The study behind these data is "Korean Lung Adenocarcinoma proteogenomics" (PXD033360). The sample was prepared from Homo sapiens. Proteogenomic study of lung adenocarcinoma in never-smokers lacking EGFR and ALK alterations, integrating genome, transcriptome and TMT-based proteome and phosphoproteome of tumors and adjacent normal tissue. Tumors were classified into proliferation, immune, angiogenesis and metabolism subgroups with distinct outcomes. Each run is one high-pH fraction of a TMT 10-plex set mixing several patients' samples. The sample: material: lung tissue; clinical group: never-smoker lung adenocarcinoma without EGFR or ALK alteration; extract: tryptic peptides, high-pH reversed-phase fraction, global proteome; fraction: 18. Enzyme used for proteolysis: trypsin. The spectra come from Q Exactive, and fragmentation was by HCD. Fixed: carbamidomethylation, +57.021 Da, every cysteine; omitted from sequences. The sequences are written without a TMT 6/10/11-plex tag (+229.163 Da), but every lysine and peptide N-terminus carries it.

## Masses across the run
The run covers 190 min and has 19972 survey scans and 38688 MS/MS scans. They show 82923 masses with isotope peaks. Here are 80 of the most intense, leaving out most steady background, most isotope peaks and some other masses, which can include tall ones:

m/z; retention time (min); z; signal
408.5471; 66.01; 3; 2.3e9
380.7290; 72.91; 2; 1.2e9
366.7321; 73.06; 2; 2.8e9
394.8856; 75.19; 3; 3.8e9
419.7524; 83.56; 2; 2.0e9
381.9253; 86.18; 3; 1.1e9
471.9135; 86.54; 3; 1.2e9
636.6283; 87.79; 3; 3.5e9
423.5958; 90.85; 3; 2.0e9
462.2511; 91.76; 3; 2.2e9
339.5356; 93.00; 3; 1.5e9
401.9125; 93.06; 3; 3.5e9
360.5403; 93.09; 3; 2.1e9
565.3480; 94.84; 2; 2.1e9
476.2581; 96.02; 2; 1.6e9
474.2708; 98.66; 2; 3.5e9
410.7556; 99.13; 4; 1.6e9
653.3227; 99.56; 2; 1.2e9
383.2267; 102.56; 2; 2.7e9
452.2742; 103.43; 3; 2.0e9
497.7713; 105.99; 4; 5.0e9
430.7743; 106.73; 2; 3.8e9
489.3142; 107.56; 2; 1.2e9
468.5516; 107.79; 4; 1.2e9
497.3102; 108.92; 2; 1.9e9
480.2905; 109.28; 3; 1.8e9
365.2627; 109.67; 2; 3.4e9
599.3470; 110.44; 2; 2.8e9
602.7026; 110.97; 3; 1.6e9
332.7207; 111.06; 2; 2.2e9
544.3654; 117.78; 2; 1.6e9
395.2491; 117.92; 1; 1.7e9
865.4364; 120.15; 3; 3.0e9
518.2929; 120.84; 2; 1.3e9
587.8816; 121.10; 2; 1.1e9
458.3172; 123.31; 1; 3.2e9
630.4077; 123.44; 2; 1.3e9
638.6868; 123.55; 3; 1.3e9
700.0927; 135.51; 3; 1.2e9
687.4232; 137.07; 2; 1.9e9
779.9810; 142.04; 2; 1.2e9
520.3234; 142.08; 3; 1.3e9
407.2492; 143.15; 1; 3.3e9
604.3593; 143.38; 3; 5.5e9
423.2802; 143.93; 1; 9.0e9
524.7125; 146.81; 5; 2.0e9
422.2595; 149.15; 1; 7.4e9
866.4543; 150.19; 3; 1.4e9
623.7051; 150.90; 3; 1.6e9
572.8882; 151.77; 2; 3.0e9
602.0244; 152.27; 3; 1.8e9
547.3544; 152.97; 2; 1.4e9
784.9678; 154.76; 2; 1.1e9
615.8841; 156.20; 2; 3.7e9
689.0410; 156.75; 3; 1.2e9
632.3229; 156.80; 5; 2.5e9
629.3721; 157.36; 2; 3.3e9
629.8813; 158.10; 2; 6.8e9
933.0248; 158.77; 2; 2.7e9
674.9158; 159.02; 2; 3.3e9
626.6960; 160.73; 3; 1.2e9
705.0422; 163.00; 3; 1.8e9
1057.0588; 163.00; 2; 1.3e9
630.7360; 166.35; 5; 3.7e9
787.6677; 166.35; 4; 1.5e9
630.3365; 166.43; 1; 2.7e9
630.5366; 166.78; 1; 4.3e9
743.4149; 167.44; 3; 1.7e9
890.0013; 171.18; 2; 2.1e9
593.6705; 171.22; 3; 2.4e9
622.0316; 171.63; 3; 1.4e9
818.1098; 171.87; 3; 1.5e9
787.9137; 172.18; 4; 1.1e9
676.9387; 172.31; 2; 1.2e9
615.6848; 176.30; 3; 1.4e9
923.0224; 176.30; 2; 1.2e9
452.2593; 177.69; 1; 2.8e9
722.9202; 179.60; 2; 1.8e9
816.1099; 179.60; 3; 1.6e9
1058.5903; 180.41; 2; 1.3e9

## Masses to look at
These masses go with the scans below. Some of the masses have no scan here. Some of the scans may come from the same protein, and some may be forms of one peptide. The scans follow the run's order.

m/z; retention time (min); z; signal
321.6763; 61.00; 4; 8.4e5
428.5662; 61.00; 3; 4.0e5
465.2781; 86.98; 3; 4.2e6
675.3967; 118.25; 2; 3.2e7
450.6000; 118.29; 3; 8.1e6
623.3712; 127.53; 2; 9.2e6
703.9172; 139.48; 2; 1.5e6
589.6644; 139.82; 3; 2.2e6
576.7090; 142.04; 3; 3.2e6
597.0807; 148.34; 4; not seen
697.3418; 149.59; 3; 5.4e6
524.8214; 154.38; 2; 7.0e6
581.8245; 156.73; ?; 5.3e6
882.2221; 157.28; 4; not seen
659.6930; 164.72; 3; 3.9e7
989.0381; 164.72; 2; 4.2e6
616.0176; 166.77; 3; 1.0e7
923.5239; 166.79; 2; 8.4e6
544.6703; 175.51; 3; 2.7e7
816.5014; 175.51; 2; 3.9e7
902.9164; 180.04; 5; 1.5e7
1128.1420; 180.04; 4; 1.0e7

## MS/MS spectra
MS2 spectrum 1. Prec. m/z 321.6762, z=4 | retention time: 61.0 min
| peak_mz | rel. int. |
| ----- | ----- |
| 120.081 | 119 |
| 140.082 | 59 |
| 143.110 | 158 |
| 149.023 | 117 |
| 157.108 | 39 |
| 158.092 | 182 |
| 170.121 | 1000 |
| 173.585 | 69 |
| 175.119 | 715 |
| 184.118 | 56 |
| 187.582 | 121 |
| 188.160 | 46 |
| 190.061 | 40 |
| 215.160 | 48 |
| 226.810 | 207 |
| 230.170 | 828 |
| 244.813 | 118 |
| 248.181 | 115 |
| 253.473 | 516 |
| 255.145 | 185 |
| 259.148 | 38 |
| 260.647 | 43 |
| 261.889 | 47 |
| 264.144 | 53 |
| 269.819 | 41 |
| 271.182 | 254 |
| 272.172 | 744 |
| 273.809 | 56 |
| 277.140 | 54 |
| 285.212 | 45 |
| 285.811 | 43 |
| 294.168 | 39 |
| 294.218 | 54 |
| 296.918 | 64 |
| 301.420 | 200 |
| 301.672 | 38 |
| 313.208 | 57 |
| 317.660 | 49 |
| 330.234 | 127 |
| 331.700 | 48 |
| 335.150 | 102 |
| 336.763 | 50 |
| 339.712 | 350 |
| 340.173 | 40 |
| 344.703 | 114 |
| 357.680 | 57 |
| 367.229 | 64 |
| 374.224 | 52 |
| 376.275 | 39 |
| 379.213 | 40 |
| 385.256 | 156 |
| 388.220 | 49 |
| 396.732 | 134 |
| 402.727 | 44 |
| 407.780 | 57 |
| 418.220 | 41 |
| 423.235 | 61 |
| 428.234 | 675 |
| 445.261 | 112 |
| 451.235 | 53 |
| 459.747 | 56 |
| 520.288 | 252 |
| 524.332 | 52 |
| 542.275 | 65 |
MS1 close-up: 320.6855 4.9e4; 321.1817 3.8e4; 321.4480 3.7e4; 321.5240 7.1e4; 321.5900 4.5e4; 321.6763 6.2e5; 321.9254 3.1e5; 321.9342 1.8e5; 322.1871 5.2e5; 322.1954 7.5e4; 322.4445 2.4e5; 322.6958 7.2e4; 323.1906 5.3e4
Ions assigned: 175.119 is y1 +R, 272.172 is y2 +P, 385.256 is y3 +I, 271.182 is y4²⁺ +R, 339.712 is y5²⁺ +H, 226.810 is y5³⁺, 396.732 is y6²⁺ +N, 157.108 is y1-H2O, 158.092 is y1-NH3, 255.145 is y2-NH3, 524.332 is y4-NH3, 388.220 is y6-NH3²⁺, 428.234 is b2-CH4SO, 542.275 is b3-CH4SO, 230.170 is intact tag
Ranking:
  M(+15.99)DNHRIPR (99%)

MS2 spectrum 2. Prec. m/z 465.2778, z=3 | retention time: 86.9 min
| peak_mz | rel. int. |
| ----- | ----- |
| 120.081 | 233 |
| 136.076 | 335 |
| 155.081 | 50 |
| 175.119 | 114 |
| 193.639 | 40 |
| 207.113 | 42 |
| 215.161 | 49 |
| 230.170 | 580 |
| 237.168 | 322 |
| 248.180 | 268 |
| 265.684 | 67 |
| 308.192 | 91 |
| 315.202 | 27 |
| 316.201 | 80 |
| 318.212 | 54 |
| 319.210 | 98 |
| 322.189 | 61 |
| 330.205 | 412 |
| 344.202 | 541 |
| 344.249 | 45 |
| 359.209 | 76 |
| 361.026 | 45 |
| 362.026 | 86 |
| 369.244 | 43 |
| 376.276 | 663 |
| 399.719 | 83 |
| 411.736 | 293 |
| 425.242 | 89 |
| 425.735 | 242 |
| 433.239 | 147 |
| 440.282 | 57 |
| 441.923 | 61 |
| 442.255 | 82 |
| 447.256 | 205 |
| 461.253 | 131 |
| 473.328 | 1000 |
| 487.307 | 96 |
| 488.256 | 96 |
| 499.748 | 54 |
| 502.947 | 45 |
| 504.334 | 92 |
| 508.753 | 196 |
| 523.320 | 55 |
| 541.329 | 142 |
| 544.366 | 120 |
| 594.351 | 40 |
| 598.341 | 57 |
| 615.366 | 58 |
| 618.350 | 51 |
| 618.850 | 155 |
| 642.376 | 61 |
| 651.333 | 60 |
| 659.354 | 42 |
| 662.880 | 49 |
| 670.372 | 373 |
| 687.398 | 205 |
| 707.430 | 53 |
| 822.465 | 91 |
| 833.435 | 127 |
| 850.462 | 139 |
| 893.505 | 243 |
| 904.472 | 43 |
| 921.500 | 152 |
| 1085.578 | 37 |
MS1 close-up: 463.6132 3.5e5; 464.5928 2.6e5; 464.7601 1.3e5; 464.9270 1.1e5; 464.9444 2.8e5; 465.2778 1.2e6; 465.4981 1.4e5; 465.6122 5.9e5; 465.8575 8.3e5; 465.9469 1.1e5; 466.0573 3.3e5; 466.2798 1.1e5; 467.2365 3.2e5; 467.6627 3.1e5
Ions assigned: 376.276 is y1 +K, 473.328 is y2 +P, 237.168 is y2²⁺, 544.366 is y3 +A, 707.430 is y4 +Y, 193.639 is b1²⁺ +R, 687.398 is b4 +ATE, 344.202 is b4²⁺, 850.462 is b5 +Y, 425.735 is b5²⁺, 921.500 is b6 +A, 461.253 is b6²⁺, 440.282 is b2-NH3, 541.329 is b3-NH3, 670.372 is b4-NH3, 833.435 is b5-NH3, 904.472 is b6-NH3, 822.465 is a5, 893.505 is a6, 136.076 is immonium Y, 230.170 is intact tag
Ranking:
  RATEYAPK (99%)

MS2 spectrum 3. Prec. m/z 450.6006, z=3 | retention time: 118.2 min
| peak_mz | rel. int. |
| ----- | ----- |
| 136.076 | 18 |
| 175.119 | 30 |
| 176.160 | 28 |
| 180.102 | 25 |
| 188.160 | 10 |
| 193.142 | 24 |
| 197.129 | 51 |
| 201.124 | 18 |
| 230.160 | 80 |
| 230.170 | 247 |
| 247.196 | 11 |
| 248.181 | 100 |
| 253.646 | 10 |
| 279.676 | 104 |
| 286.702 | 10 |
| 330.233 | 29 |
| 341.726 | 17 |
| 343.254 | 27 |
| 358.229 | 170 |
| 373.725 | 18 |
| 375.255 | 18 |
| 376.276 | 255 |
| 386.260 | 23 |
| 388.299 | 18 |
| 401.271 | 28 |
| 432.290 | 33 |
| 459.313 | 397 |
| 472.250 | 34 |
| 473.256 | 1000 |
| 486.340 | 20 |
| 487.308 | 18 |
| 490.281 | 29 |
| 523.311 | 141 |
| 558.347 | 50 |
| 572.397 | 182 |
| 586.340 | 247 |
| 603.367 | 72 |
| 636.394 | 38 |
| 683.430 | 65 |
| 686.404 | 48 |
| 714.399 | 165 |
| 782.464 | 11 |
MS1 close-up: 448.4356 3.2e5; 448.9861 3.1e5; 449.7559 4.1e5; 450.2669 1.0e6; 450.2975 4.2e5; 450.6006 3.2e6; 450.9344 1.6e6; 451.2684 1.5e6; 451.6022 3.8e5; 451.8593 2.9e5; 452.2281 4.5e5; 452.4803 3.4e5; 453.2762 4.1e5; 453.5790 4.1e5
Ions assigned: 376.276 is y1 +K, 523.311 is y2 +M(+15.99), 636.394 is y3 +I, 358.229 is b1 +Q, 473.256 is b2 +D, 586.340 is b3 +I, 714.399 is b4 +Q, 459.313 is y2-CH4SO, 253.646 is y2-NH3²⁺, 572.397 is y3-CH4SO, 330.233 is a1, 558.347 is a3, 686.404 is a4, 230.170 is intact tag
Ranking:
  QDIQIM(+15.99)K (99%)

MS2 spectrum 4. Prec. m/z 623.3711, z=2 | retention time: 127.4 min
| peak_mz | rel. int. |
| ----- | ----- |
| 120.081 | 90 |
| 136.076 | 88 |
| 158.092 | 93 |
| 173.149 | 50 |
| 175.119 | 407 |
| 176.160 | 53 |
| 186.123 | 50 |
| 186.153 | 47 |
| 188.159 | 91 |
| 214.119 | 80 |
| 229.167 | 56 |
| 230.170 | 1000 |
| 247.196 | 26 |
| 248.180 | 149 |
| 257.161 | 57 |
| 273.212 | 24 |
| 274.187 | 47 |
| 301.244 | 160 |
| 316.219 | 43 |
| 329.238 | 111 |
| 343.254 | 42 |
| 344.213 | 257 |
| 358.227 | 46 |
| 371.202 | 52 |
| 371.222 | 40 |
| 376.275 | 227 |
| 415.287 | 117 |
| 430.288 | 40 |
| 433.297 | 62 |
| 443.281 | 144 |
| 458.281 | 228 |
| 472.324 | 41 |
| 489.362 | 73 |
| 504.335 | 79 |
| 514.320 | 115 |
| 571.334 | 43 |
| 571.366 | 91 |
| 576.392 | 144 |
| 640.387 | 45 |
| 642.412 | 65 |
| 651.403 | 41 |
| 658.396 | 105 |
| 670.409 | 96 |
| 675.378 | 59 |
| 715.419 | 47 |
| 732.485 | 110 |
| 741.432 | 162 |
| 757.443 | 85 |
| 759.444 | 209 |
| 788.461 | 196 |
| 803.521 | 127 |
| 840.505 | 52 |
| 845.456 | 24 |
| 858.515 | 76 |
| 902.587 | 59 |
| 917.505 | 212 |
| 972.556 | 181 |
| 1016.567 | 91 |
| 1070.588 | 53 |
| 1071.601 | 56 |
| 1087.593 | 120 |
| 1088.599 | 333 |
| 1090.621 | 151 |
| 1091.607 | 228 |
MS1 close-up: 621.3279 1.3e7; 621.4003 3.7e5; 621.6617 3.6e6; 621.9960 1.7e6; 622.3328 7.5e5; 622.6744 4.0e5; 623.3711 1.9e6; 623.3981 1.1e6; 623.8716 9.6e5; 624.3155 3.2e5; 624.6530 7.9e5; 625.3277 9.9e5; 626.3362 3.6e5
Ions assigned: 175.119 is y1 +R, 274.187 is y2 +V, 675.378 is y6, 788.461 is y7 +L, 917.505 is y8 +E, 329.238 is b1 +V, 458.281 is b2 +E, 571.366 is b3 +L, 658.396 is b4 +S, 759.444 is b5 +T, 858.515 is b6 +V, 972.556 is b7 +N, 158.092 is y1-NH3, 257.161 is y2-NH3, 371.202 is y3-NH3, 640.387 is b4-H2O, 741.432 is b5-H2O, 840.505 is b6-H2O, 301.244 is a1, 430.288 is a2, 230.170 is intact tag
Ranking:
  VELSTVNVR (99%)

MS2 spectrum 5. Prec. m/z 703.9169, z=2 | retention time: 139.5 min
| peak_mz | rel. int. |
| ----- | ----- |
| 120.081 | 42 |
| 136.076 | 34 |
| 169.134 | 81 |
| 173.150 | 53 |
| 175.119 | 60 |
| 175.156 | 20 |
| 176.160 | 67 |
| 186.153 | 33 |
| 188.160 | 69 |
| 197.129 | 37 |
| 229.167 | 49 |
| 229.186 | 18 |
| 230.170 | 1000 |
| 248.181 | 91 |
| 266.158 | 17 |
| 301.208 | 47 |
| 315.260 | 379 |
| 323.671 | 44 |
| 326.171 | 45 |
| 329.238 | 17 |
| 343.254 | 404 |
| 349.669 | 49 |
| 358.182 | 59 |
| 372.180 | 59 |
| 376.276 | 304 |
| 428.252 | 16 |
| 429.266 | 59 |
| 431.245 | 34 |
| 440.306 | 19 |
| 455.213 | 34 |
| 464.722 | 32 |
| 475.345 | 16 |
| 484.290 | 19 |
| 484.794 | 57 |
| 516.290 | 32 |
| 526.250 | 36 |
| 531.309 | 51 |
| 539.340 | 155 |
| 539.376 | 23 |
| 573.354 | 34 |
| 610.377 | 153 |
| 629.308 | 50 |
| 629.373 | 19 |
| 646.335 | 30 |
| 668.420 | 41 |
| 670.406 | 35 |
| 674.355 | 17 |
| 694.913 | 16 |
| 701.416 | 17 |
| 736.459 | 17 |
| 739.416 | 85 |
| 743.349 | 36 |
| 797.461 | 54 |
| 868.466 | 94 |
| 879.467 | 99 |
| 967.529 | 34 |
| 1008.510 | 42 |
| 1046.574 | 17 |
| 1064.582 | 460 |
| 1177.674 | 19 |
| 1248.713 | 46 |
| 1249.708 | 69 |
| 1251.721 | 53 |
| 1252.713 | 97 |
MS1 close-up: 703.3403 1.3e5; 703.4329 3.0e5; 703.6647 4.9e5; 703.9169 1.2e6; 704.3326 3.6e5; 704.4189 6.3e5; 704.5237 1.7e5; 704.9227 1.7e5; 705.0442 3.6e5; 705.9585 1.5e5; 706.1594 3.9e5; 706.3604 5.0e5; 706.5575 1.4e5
Ions assigned: 376.276 is y1 +K, 539.340 is y2 +Y, 610.377 is y3 +A, 739.416 is y4 +E, 868.466 is y5 +E, 967.529 is y6 +V, 1064.582 is y7 +P, 343.254 is b1 +L, 440.306 is b2 +P, 539.376 is b3 +V, 668.420 is b4 +E, 797.461 is b5 +E, 1046.574 is y7-H2O, 315.260 is a1, 694.913 is precursor-H2O²⁺, 169.134 is internal PV-CO, 197.129 is internal PV, 326.171 is internal PVE, 455.213 is internal PVEE, 526.250 is internal PVEEA, 136.076 is immonium Y, 230.170 is intact tag
Ranking:
  LPVEEAYK (99%)

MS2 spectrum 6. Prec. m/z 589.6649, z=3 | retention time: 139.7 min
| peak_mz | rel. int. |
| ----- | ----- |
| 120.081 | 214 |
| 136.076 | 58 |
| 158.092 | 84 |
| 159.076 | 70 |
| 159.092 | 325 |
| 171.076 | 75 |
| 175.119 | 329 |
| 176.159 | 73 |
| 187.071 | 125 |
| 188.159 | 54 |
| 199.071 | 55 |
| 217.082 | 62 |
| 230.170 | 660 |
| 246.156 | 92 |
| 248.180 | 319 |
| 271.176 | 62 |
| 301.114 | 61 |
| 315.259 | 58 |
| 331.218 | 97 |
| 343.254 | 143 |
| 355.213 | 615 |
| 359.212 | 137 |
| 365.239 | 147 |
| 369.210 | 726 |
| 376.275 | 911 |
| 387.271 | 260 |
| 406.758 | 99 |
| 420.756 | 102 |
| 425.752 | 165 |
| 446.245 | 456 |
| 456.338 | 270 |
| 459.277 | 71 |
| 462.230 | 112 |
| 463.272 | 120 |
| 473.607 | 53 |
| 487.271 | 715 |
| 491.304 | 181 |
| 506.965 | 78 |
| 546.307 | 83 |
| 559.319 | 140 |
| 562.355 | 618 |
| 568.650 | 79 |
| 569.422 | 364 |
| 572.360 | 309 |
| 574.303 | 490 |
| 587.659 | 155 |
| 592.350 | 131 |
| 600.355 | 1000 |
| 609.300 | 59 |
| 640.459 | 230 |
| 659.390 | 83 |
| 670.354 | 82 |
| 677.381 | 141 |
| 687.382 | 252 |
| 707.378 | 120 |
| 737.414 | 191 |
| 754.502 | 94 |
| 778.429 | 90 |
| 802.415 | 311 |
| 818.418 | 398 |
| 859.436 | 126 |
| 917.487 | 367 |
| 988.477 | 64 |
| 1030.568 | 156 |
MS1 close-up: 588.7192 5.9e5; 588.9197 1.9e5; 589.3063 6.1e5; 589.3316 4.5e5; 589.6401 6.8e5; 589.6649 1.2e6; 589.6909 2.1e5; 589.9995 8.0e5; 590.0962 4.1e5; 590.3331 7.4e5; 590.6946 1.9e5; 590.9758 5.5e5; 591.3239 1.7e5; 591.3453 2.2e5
Ions assigned: 175.119 is y1 +R, 387.271 is y3 +VI, 559.319 is y5 +GD, 687.382 is y6 +Q, 818.418 is y7 +M, 917.487 is y8 +V, 1030.568 is y9 +L, 359.212 is b1 +E, 487.271 is b2 +Q, 600.355 is b3 +L, 737.414 is b4 +H, 369.210 is b4²⁺, 425.752 is b5²⁺ +L, 158.092 is y1-NH3, 271.176 is y2-NH3, 670.354 is y6-NH3, 331.218 is a1, 459.277 is a2, 572.360 is a3, 301.114 is internal QGD, 230.170 is intact tag
Ranking:
  EQLHLVMQGDVIR (99%)

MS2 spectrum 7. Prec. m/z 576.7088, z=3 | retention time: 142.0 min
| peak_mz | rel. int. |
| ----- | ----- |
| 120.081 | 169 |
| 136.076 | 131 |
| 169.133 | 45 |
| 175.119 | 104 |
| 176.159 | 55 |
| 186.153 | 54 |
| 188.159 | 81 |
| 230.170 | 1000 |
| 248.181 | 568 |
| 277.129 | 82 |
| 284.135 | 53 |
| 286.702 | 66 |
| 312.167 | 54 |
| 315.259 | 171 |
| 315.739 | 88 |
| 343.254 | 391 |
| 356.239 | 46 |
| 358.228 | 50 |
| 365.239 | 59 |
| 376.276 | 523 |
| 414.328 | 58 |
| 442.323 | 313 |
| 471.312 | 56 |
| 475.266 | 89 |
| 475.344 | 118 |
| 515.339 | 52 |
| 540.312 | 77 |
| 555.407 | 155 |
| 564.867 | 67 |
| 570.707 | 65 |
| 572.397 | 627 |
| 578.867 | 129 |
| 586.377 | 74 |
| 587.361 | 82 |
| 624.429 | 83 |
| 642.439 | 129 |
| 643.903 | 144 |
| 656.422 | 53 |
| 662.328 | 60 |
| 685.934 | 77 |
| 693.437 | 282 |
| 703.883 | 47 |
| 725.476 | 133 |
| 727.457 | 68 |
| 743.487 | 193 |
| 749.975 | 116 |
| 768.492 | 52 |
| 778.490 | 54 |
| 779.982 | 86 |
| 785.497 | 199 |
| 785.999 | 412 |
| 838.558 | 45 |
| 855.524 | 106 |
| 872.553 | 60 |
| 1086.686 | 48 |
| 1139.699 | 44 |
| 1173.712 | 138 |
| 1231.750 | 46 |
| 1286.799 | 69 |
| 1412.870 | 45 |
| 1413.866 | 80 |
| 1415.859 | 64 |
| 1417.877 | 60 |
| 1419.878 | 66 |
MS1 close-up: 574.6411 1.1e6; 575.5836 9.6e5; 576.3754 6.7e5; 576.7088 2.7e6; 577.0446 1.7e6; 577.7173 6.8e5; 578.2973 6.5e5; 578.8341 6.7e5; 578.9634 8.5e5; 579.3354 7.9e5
Ions assigned: 376.276 is y1 +K, 475.344 is y2 +V, 572.397 is y3 +P, 286.702 is y3²⁺, 872.553 is y6 +SGR, 1086.686 is y8 +TL, 1173.712 is y9 +S, 587.361 is y9²⁺, 1286.799 is y10 +L, 643.903 is y10²⁺, 693.437 is y11²⁺ +V, 343.254 is b1 +L, 442.323 is b2 +V, 555.407 is b3 +L, 642.439 is b4 +S, 743.487 is b5 +T, 578.867 is b9²⁺, 356.239 is y4-NH3²⁺, 768.492 is y5-NH3, 855.524 is y6-NH3, 624.429 is b4-H2O, 725.476 is b5-H2O, 838.558 is b6-H2O, 1139.699 is b9-NH3, 315.259 is a1, 414.328 is a2, 570.707 is precursor-H2O³⁺, 230.170 is intact tag
Ranking:
  LVLSTLSGRPVK (99%)

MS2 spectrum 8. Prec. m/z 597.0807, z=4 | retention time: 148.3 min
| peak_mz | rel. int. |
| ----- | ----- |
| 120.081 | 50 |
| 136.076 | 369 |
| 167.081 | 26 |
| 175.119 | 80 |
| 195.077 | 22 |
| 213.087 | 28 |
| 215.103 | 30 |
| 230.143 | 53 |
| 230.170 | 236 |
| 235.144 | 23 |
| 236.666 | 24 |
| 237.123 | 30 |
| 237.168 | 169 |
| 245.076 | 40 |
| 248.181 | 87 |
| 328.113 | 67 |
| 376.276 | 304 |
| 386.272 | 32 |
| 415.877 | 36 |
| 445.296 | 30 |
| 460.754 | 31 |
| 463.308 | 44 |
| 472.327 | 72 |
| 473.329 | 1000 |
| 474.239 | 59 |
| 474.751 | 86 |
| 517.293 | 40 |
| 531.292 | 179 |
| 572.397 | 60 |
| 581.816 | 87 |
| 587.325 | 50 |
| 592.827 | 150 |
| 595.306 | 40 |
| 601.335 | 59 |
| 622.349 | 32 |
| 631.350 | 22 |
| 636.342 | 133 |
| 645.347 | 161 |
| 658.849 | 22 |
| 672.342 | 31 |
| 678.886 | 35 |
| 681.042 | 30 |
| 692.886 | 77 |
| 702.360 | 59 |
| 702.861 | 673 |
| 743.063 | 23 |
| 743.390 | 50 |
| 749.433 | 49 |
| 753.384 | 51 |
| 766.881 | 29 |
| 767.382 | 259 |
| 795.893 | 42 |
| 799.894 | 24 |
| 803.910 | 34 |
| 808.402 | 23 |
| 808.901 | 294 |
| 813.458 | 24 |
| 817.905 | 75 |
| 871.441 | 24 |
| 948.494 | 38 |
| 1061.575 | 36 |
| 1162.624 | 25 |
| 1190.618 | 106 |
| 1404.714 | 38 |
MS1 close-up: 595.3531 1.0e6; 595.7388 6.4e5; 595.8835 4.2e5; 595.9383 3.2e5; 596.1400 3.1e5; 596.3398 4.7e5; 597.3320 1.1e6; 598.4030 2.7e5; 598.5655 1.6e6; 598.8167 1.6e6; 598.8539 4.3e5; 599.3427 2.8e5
Ions assigned: 175.119 is y1 +R, 230.143 is y3²⁺ +QR, 601.335 is y10²⁺, 658.849 is y11²⁺ +D, 681.042 is y17³⁺, 474.239 is b2 +DE, 587.325 is b3 +I, 592.827 is b8²⁺, 636.342 is b9²⁺ +S, 692.886 is b10²⁺ +I, 749.433 is b11²⁺ +L, 813.458 is b12²⁺ +Q, 672.342 is y5-NH3, 871.441 is y7-NH3, 230.170 is intact tag
Ranking:
  DEIVRLNDSILQATEQRR (90%)

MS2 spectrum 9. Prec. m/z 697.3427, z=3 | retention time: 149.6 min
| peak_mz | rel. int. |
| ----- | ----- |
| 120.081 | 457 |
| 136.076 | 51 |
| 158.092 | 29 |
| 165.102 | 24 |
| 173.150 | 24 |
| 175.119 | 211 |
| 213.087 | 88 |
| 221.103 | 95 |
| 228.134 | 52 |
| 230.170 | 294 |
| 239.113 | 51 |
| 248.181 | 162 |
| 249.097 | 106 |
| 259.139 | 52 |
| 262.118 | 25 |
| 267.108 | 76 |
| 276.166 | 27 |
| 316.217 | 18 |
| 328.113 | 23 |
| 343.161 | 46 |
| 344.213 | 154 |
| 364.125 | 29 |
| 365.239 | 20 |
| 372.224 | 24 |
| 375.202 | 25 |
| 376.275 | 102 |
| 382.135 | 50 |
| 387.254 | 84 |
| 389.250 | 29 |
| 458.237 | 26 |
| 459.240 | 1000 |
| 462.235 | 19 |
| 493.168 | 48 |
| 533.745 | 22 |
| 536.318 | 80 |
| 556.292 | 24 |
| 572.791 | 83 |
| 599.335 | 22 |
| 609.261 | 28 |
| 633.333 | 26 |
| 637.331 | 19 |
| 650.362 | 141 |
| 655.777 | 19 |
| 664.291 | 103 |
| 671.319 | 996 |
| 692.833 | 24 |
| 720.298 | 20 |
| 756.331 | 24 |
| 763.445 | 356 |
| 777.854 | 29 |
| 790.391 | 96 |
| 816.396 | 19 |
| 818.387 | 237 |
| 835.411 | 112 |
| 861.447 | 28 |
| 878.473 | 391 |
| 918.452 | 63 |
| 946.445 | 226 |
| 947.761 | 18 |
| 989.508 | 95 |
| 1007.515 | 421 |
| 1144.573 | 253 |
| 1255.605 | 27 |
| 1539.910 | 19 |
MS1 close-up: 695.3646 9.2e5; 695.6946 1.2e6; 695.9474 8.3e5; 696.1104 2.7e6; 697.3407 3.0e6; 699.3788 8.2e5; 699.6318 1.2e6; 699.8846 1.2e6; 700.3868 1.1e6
Ions assigned: 175.119 is y1 +R, 276.166 is y2 +T, 389.250 is y3 +L, 536.318 is y4 +F, 650.362 is y5 +N, 763.445 is y6 +L, 878.473 is y7 +D, 1007.515 is y8 +E, 1144.573 is y9 +H, 572.791 is y9²⁺, 816.396 is y13²⁺, 344.213 is b1 +N, 459.240 is b2 +D, 556.292 is b3 +P, 671.319 is b4 +D, 818.387 is b5 +F, 946.445 is b6 +Q, 664.291 is b9²⁺ +HED, 777.854 is b11²⁺ +LN, 158.092 is y1-NH3, 259.139 is y2-NH3, 372.224 is y3-NH3, 633.333 is y5-NH3, 861.447 is y7-NH3, 989.508 is y8-H2O, 1255.605 is y10-NH3, 533.745 is b7-NH3²⁺, 655.777 is b9-NH3²⁺, 316.217 is a1, 790.391 is a5, 918.452 is a6, 213.087 is internal DP, 228.134 is internal LN, 239.113 is internal HE-CO, 249.097 is internal HE-H2O, 262.118 is internal NF, 267.108 is internal HE, 328.113 is internal DPD, 343.161 is internal DLN, 364.125 is internal HED-H2O, 375.202 is internal LNF, 382.135 is internal HED, 120.081 is immonium F, 230.170 is intact tag
Ranking:
  NDPDFQHEDLNFLTR (99%)

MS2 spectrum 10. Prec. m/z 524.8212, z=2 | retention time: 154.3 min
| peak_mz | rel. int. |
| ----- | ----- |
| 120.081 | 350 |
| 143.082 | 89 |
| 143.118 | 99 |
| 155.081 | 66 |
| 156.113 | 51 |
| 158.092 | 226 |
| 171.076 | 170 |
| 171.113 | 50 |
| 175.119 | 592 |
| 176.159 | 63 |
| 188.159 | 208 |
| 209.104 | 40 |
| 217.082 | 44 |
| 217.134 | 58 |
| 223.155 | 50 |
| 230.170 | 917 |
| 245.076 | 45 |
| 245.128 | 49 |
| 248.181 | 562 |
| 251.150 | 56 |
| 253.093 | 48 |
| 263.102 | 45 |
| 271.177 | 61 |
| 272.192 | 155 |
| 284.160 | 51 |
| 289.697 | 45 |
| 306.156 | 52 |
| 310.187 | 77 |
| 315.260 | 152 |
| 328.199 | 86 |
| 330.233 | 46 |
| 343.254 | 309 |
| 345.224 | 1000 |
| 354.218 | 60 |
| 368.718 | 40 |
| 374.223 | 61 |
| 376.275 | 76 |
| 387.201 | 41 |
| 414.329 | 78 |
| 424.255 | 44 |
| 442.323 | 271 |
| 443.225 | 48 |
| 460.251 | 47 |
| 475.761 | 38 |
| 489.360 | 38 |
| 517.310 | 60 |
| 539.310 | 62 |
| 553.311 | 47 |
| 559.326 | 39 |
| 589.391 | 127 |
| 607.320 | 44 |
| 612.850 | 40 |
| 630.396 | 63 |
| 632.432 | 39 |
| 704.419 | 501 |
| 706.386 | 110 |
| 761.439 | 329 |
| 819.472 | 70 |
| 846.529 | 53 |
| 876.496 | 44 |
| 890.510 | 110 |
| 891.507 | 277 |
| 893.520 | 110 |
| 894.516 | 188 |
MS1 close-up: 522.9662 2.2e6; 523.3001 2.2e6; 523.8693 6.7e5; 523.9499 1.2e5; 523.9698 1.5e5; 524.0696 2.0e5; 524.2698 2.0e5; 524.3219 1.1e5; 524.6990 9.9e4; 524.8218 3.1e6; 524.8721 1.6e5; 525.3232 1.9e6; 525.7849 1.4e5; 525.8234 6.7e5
Ions assigned: 175.119 is y1 +R, 345.224 is y3 +GL, 460.251 is y4 +D, 607.320 is y5 +F, 706.386 is y6 +V, 343.254 is b1 +L, 442.323 is b2 +V, 589.391 is b3 +F, 704.419 is b4 +D, 761.439 is b5 +G, 158.092 is y1-NH3, 271.177 is y2-NH3, 328.199 is y3-NH3, 443.225 is y4-NH3, 315.260 is a1, 414.329 is a2, 143.118 is internal GL-CO, 171.113 is internal GL, 263.102 is internal FD, 120.081 is immonium F, 230.170 is intact tag
Ranking:
  LVFDGLR (99%)

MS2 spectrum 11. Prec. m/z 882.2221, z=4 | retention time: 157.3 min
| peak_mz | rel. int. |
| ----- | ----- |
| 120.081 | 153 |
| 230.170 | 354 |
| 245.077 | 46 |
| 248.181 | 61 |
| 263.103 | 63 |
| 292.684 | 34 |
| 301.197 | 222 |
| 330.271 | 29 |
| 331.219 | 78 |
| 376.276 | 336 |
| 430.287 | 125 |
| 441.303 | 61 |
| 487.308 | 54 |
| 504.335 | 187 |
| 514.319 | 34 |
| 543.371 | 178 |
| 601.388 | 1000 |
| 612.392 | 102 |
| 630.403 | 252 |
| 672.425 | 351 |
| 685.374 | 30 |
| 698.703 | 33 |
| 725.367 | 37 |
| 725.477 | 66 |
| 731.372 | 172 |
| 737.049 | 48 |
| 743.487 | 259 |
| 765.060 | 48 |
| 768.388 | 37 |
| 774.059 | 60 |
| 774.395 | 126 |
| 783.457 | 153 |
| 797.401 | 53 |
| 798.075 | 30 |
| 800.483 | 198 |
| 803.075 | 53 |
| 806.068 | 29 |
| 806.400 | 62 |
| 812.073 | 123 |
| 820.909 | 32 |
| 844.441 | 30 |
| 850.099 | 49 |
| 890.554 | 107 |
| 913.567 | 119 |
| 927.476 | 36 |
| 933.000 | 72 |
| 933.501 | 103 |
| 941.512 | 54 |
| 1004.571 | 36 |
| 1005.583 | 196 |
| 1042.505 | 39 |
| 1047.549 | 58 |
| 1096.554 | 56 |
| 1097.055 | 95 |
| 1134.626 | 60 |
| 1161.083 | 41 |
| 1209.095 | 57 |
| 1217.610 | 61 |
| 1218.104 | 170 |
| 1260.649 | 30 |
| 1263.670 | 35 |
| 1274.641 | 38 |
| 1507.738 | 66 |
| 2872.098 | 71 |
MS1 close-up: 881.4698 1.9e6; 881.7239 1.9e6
Ions assigned: 376.276 is y1 +K, 504.335 is y2 +Q, 601.388 is y3 +P, 301.197 is y3²⁺, 672.425 is y4 +A, 800.483 is y5 +Q, 913.567 is y6 +I, 774.395 is y22⁴⁺, 331.219 is b1 +T, 430.287 is b2 +V, 543.371 is b3 +L, 630.403 is b4 +S, 743.487 is b5 +L, 890.554 is b6 +F, 1005.583 is b7 +D, 1134.626 is b8 +E, 1263.670 is b9 +E, 1507.738 is b11 +ED, 933.000 is b12²⁺ +K, 487.308 is y2-NH3, 292.684 is y3-NH3²⁺, 783.457 is y5-NH3, 612.392 is b4-H2O, 725.477 is b5-H2O, 245.077 is internal DE, 263.103 is internal FD, 120.081 is immonium F, 230.170 is intact tag, 933.501 is b12²⁺ iso1
Ranking:
  TVLSLFDEEEDKM(+15.99)EDQNIIQAPQK with an M+2 precursor (95%)

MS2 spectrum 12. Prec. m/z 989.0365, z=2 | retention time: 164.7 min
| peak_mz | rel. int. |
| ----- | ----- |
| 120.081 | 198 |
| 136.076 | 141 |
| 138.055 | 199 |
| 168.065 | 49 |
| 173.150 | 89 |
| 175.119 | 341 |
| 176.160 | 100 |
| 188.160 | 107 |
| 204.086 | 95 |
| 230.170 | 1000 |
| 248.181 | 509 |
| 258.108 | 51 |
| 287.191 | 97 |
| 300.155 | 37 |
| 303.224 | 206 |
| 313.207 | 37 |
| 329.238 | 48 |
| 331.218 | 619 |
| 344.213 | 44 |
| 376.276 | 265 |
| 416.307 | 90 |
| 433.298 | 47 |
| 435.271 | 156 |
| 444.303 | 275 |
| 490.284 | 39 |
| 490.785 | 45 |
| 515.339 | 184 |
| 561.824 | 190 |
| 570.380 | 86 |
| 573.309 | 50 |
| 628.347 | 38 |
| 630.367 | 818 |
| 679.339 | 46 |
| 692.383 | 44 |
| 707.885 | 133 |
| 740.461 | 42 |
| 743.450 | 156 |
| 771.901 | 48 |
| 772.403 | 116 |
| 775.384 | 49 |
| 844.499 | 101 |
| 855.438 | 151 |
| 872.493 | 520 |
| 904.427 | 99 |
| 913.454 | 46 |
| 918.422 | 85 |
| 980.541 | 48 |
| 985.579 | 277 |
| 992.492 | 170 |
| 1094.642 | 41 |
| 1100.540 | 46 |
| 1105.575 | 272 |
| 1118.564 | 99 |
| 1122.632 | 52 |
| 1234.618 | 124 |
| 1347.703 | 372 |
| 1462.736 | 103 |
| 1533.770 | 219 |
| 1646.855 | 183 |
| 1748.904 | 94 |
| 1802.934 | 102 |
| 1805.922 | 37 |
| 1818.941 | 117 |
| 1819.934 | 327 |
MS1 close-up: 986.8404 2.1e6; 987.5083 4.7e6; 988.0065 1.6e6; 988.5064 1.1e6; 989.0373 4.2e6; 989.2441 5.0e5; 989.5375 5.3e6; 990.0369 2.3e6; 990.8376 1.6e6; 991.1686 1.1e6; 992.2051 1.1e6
Ions assigned: 175.119 is y1 +R, 435.271 is y3 +FI, 692.383 is y5 +QE, 855.438 is y6 +Y, 992.492 is y7 +H, 1105.575 is y8 +L, 1234.618 is y9 +E, 1347.703 is y10 +L, 1462.736 is y11 +D, 1533.770 is y12 +A, 1646.855 is y13 +I, 331.218 is b1 +T, 444.303 is b2 +I, 515.339 is b3 +A, 630.367 is b4 +D, 743.450 is b5 +L, 872.493 is b6 +E, 985.579 is b7 +L, 1122.632 is b8 +H, 561.824 is b8²⁺, 771.901 is b11²⁺ +YQE, 1802.934 is b13 +FI, 303.224 is a1, 416.307 is a2, 844.499 is a6, 1094.642 is a8, 258.108 is internal QE, 300.155 is internal IAD, 120.081 is immonium F, 136.076 is immonium Y, 230.170 is intact tag
Ranking:
  TIADLELHYQEFIR (99%)

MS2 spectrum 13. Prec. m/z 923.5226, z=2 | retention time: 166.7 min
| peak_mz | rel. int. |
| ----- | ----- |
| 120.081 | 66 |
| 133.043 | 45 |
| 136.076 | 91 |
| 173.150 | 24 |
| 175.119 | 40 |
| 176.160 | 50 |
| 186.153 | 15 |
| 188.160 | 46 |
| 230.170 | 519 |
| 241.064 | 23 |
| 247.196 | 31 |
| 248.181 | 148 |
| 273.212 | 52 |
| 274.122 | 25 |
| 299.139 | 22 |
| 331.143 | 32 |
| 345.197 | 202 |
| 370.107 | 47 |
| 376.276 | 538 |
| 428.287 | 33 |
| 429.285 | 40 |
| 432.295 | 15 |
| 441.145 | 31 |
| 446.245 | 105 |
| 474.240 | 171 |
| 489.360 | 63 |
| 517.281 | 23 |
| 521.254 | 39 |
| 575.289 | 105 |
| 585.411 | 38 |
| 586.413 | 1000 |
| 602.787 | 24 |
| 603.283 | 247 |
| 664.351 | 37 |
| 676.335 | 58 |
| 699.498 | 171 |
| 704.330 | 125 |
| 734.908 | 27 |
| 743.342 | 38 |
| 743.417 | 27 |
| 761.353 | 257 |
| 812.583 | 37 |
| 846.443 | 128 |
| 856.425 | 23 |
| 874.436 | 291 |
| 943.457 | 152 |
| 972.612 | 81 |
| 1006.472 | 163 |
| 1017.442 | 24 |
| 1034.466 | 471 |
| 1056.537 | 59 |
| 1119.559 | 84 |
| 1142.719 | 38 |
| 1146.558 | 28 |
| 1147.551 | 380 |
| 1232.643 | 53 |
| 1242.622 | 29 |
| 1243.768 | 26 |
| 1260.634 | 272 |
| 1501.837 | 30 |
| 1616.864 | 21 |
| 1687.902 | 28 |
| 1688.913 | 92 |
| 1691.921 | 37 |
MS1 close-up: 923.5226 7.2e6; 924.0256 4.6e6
Ions assigned: 376.276 is y1 +K, 489.360 is y2 +L, 586.413 is y3 +P, 699.498 is y4 +L, 812.583 is y5 +L, 972.612 is y6 +C, 1142.719 is y8 +GL, 1243.768 is y9 +T, 1501.837 is y11 +EE, 345.197 is b1 +D, 474.240 is b2 +E, 603.283 is b3 +E, 704.330 is b4 +T, 761.353 is b5 +G, 874.436 is b6 +L, 1034.466 is b7 +C, 1147.551 is b8 +L, 1260.634 is b9 +L, 743.342 is b5-H2O, 856.425 is b6-H2O, 1242.622 is b9-H2O, 446.245 is a2, 575.289 is a3, 676.335 is a4, 846.443 is a6, 1006.472 is a7, 1119.559 is a8, 1232.643 is a9, 274.122 is internal LC, 331.143 is internal GLC, 133.043 is immonium C(cam), 230.170 is intact tag
Ranking:
  DEETGLCLLPLK (99%)

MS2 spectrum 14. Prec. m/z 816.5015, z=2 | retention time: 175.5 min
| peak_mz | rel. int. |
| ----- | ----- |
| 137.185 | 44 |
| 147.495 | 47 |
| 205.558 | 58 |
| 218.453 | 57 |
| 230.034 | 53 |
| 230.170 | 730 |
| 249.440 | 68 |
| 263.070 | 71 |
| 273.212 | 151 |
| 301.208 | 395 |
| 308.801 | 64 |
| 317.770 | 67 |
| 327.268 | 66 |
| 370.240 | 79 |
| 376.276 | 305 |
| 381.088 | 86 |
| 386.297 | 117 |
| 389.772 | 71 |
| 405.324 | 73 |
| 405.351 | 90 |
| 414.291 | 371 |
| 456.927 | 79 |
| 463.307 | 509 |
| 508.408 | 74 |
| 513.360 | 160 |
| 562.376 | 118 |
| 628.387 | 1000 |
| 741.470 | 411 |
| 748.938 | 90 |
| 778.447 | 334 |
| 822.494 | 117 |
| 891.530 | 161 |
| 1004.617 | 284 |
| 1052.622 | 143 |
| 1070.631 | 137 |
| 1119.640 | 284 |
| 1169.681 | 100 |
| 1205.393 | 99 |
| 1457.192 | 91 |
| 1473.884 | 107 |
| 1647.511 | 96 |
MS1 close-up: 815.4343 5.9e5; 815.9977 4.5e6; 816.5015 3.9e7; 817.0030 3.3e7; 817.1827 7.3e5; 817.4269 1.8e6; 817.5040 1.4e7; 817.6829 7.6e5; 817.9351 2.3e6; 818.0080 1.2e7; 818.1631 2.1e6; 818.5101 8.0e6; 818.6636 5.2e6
Ions assigned: 376.276 is y1 +K, 463.307 is y2 +S, 562.376 is y3 +V, 778.447 is y5 +SE, 891.530 is y6 +L, 1004.617 is y7 +I, 1119.640 is y8 +D, 301.208 is b1 +A, 414.291 is b2 +L, 513.360 is b3 +V, 628.387 is b4 +D, 741.470 is b5 +I, 1070.631 is b8 +LSE, 1052.622 is b8-H2O, 273.212 is a1, 386.297 is a2, 230.170 is intact tag
Ranking:
  ALVDILSEVSK (99%)

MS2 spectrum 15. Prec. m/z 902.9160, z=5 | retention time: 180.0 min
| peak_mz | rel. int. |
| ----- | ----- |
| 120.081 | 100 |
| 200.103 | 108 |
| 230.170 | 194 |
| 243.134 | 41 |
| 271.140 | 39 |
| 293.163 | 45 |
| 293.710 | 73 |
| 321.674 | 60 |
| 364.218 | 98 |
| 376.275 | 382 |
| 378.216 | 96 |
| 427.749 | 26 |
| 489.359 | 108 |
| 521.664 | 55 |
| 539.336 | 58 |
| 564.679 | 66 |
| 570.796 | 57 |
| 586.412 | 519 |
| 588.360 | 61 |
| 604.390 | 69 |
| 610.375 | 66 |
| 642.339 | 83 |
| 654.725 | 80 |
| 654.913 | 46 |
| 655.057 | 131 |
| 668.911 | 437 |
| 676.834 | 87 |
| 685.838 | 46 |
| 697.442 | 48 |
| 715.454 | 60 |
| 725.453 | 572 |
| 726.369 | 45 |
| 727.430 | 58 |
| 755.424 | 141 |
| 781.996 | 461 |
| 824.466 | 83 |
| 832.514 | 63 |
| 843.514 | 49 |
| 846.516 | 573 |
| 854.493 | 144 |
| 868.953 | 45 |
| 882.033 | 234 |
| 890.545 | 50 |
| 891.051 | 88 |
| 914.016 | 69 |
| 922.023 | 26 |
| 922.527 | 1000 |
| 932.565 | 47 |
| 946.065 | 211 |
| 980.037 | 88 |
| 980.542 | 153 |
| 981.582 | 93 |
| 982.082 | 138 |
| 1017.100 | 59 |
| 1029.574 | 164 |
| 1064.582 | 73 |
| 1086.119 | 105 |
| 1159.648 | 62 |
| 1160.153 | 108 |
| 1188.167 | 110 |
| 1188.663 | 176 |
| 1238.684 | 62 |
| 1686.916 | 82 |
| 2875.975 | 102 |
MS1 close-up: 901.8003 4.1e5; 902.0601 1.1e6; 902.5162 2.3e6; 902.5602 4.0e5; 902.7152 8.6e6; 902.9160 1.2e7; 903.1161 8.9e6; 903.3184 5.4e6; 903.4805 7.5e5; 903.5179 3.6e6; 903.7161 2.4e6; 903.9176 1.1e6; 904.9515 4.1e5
Ions assigned: 376.275 is y1 +K, 539.336 is y2 +Y, 610.375 is y3 +A, 1064.582 is y7, 824.466 is y12²⁺, 922.527 is y14²⁺ +PV, 980.037 is y15²⁺ +D, 1029.574 is y16²⁺ +V, 1086.119 is y17²⁺ +I, 1159.648 is y18²⁺ +F, 1188.167 is y19²⁺ +G, 1238.684 is y20²⁺ +T, 604.390 is b10²⁺, 668.911 is b11²⁺ +E, 725.453 is b12²⁺ +L, 781.996 is b13²⁺ +L, 846.516 is b14²⁺ +E, 882.033 is b15²⁺ +A, 946.065 is b16²⁺ +Q, 981.582 is b17²⁺ +A, 1017.100 is b18²⁺ +A, 914.016 is y14-NH3²⁺, 200.103 is internal AQ, 243.134 is internal LE, 271.140 is internal AQA, 120.081 is immonium F, 230.170 is intact tag, 980.542 is y15²⁺ iso1, 982.082 is b17²⁺ iso1, 1160.153 is y18²⁺ iso1, 1188.663 is y19²⁺ iso1
Ranking:
  IGLVRPGTALELLEAQAATGFIVDPVSNLRLPVEEAYK with an M+2 precursor (99%)

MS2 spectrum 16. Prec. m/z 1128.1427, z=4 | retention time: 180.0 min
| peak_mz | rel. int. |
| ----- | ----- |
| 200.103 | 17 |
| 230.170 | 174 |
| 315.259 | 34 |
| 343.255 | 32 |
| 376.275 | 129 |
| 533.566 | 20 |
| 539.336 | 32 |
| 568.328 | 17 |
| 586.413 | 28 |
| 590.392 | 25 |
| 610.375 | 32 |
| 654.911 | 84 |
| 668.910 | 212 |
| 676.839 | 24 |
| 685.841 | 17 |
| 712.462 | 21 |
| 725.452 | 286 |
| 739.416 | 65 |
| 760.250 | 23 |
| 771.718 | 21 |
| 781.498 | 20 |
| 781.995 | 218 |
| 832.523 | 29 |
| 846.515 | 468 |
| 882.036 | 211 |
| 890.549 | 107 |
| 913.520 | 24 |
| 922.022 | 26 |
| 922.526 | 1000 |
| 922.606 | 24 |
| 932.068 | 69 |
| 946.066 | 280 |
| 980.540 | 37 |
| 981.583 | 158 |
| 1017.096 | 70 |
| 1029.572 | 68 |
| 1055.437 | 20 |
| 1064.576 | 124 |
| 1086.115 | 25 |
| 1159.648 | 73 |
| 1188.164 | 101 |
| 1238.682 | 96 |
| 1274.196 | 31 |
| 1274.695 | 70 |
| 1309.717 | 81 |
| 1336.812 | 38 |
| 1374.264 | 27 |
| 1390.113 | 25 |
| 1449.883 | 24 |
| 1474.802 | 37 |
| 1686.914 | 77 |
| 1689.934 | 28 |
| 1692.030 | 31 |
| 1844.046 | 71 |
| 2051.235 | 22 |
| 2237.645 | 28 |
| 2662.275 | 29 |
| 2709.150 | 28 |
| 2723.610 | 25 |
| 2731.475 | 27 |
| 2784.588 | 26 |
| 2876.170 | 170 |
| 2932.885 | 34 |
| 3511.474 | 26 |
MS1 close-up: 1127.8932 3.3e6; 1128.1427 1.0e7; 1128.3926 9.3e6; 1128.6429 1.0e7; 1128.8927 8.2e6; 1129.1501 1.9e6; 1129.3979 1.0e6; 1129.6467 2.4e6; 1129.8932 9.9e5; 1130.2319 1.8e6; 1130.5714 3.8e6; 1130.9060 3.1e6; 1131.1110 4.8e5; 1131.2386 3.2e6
Ions assigned: 376.275 is y1 +K, 539.336 is y2 +Y, 610.375 is y3 +A, 739.416 is y4 +E, 1064.576 is y7 +PVE, 1844.046 is y14, 922.526 is y14²⁺, 1029.572 is y16²⁺ +VD, 1086.115 is y17²⁺ +I, 1159.648 is y18²⁺ +F, 1188.164 is y19²⁺ +G, 1238.682 is y20²⁺ +T, 1274.196 is y21²⁺ +A, 1309.717 is y22²⁺ +A, 343.255 is b1 +I, 922.606 is b7, 1336.812 is b11, 668.910 is b11²⁺, 1449.883 is b12 +L, 725.452 is b12²⁺, 781.995 is b13²⁺ +L, 1692.030 is b14 +E, 846.515 is b14²⁺, 882.036 is b15²⁺ +A, 946.066 is b16²⁺ +Q, 981.583 is b17²⁺ +A, 1017.096 is b18²⁺ +A, 913.520 is y14-H2O²⁺, 315.259 is a1, 200.103 is internal AQ, 230.170 is intact tag, 1274.695 is y21²⁺ iso1
Ranking:
  IGLVRPGTALELLEAQAATGFIVDPVSNLRLPVEEAYK with an M+1 precursor (99%)

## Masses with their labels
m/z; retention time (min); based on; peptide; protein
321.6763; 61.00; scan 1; M(+15.99)DNHRIPR; ACOX1
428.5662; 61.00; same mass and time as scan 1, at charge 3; M(+15.99)DNHRIPR; ACOX1
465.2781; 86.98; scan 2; RATEYAPK; MRPS31
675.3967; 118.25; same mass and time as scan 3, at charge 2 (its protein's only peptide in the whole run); QDIQIM(+15.99)K; SPINK4 (rests on one peptide)
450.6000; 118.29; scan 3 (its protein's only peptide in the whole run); QDIQIM(+15.99)K; SPINK4 (rests on one peptide)
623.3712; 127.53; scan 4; VELSTVNVR; MRPS31
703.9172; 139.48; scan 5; LPVEEAYK; DSP
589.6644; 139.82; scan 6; EQLHLVMQGDVIR; MYBBP1A
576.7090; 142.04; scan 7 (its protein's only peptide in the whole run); LVLSTLSGRPVK; RCL1 (rests on one peptide)
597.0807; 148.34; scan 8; DEIVRLNDSILQATEQRR; DSP
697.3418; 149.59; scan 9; NDPDFQHEDLNFLTR; ACOX1
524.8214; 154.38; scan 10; LVFDGLR; DSP
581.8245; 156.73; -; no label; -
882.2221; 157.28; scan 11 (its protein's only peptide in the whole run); TVLSLFDEEEDKM(+15.99)EDQNIIQAPQK with an M+2 precursor; WASHC2C (or a close relative) (rests on one peptide)
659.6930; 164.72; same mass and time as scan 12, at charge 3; TIADLELHYQEFIR; DSP
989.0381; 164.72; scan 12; TIADLELHYQEFIR; DSP
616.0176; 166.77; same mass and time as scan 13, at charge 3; DEETGLCLLPLK; DSP
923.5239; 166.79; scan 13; DEETGLCLLPLK; DSP
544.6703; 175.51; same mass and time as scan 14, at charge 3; ALVDILSEVSK; MYBBP1A
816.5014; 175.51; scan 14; ALVDILSEVSK; MYBBP1A
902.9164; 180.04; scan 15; IGLVRPGTALELLEAQAATGFIVDPVSNLRLPVEEAYK with an M+2 precursor; DSP
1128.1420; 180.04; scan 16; IGLVRPGTALELLEAQAATGFIVDPVSNLRLPVEEAYK with an M+1 precursor; DSP

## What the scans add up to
- Scans 1 and 9: 2 peptides of Peroxisomal acyl-coenzyme A oxidase 1 (ACOX1, Q15067). These scans cover residues 42-56 and 242-249 of its 660 residues.
- Scans 2 and 4: 2 peptides of Small ribosomal subunit protein mS31 (MRPS31, Q92665). These scans cover residues 108-116 and 138-145 of its 395 residues.
- Scans 5, 8, 10, 12, 13, 15 and 16: 6 peptides of Desmoplakin (DSP, P15924). These scans cover residues 579-592, 1251-1268, 1966-1972, 2280-2317 and 2436-2447 of its 2871 residues.
- Scans 6 and 14: 2 peptides of Myb-binding protein 1A (MYBBP1A, Q9BQG0). These scans cover residues 180-190 and 319-331 of its 1328 residues.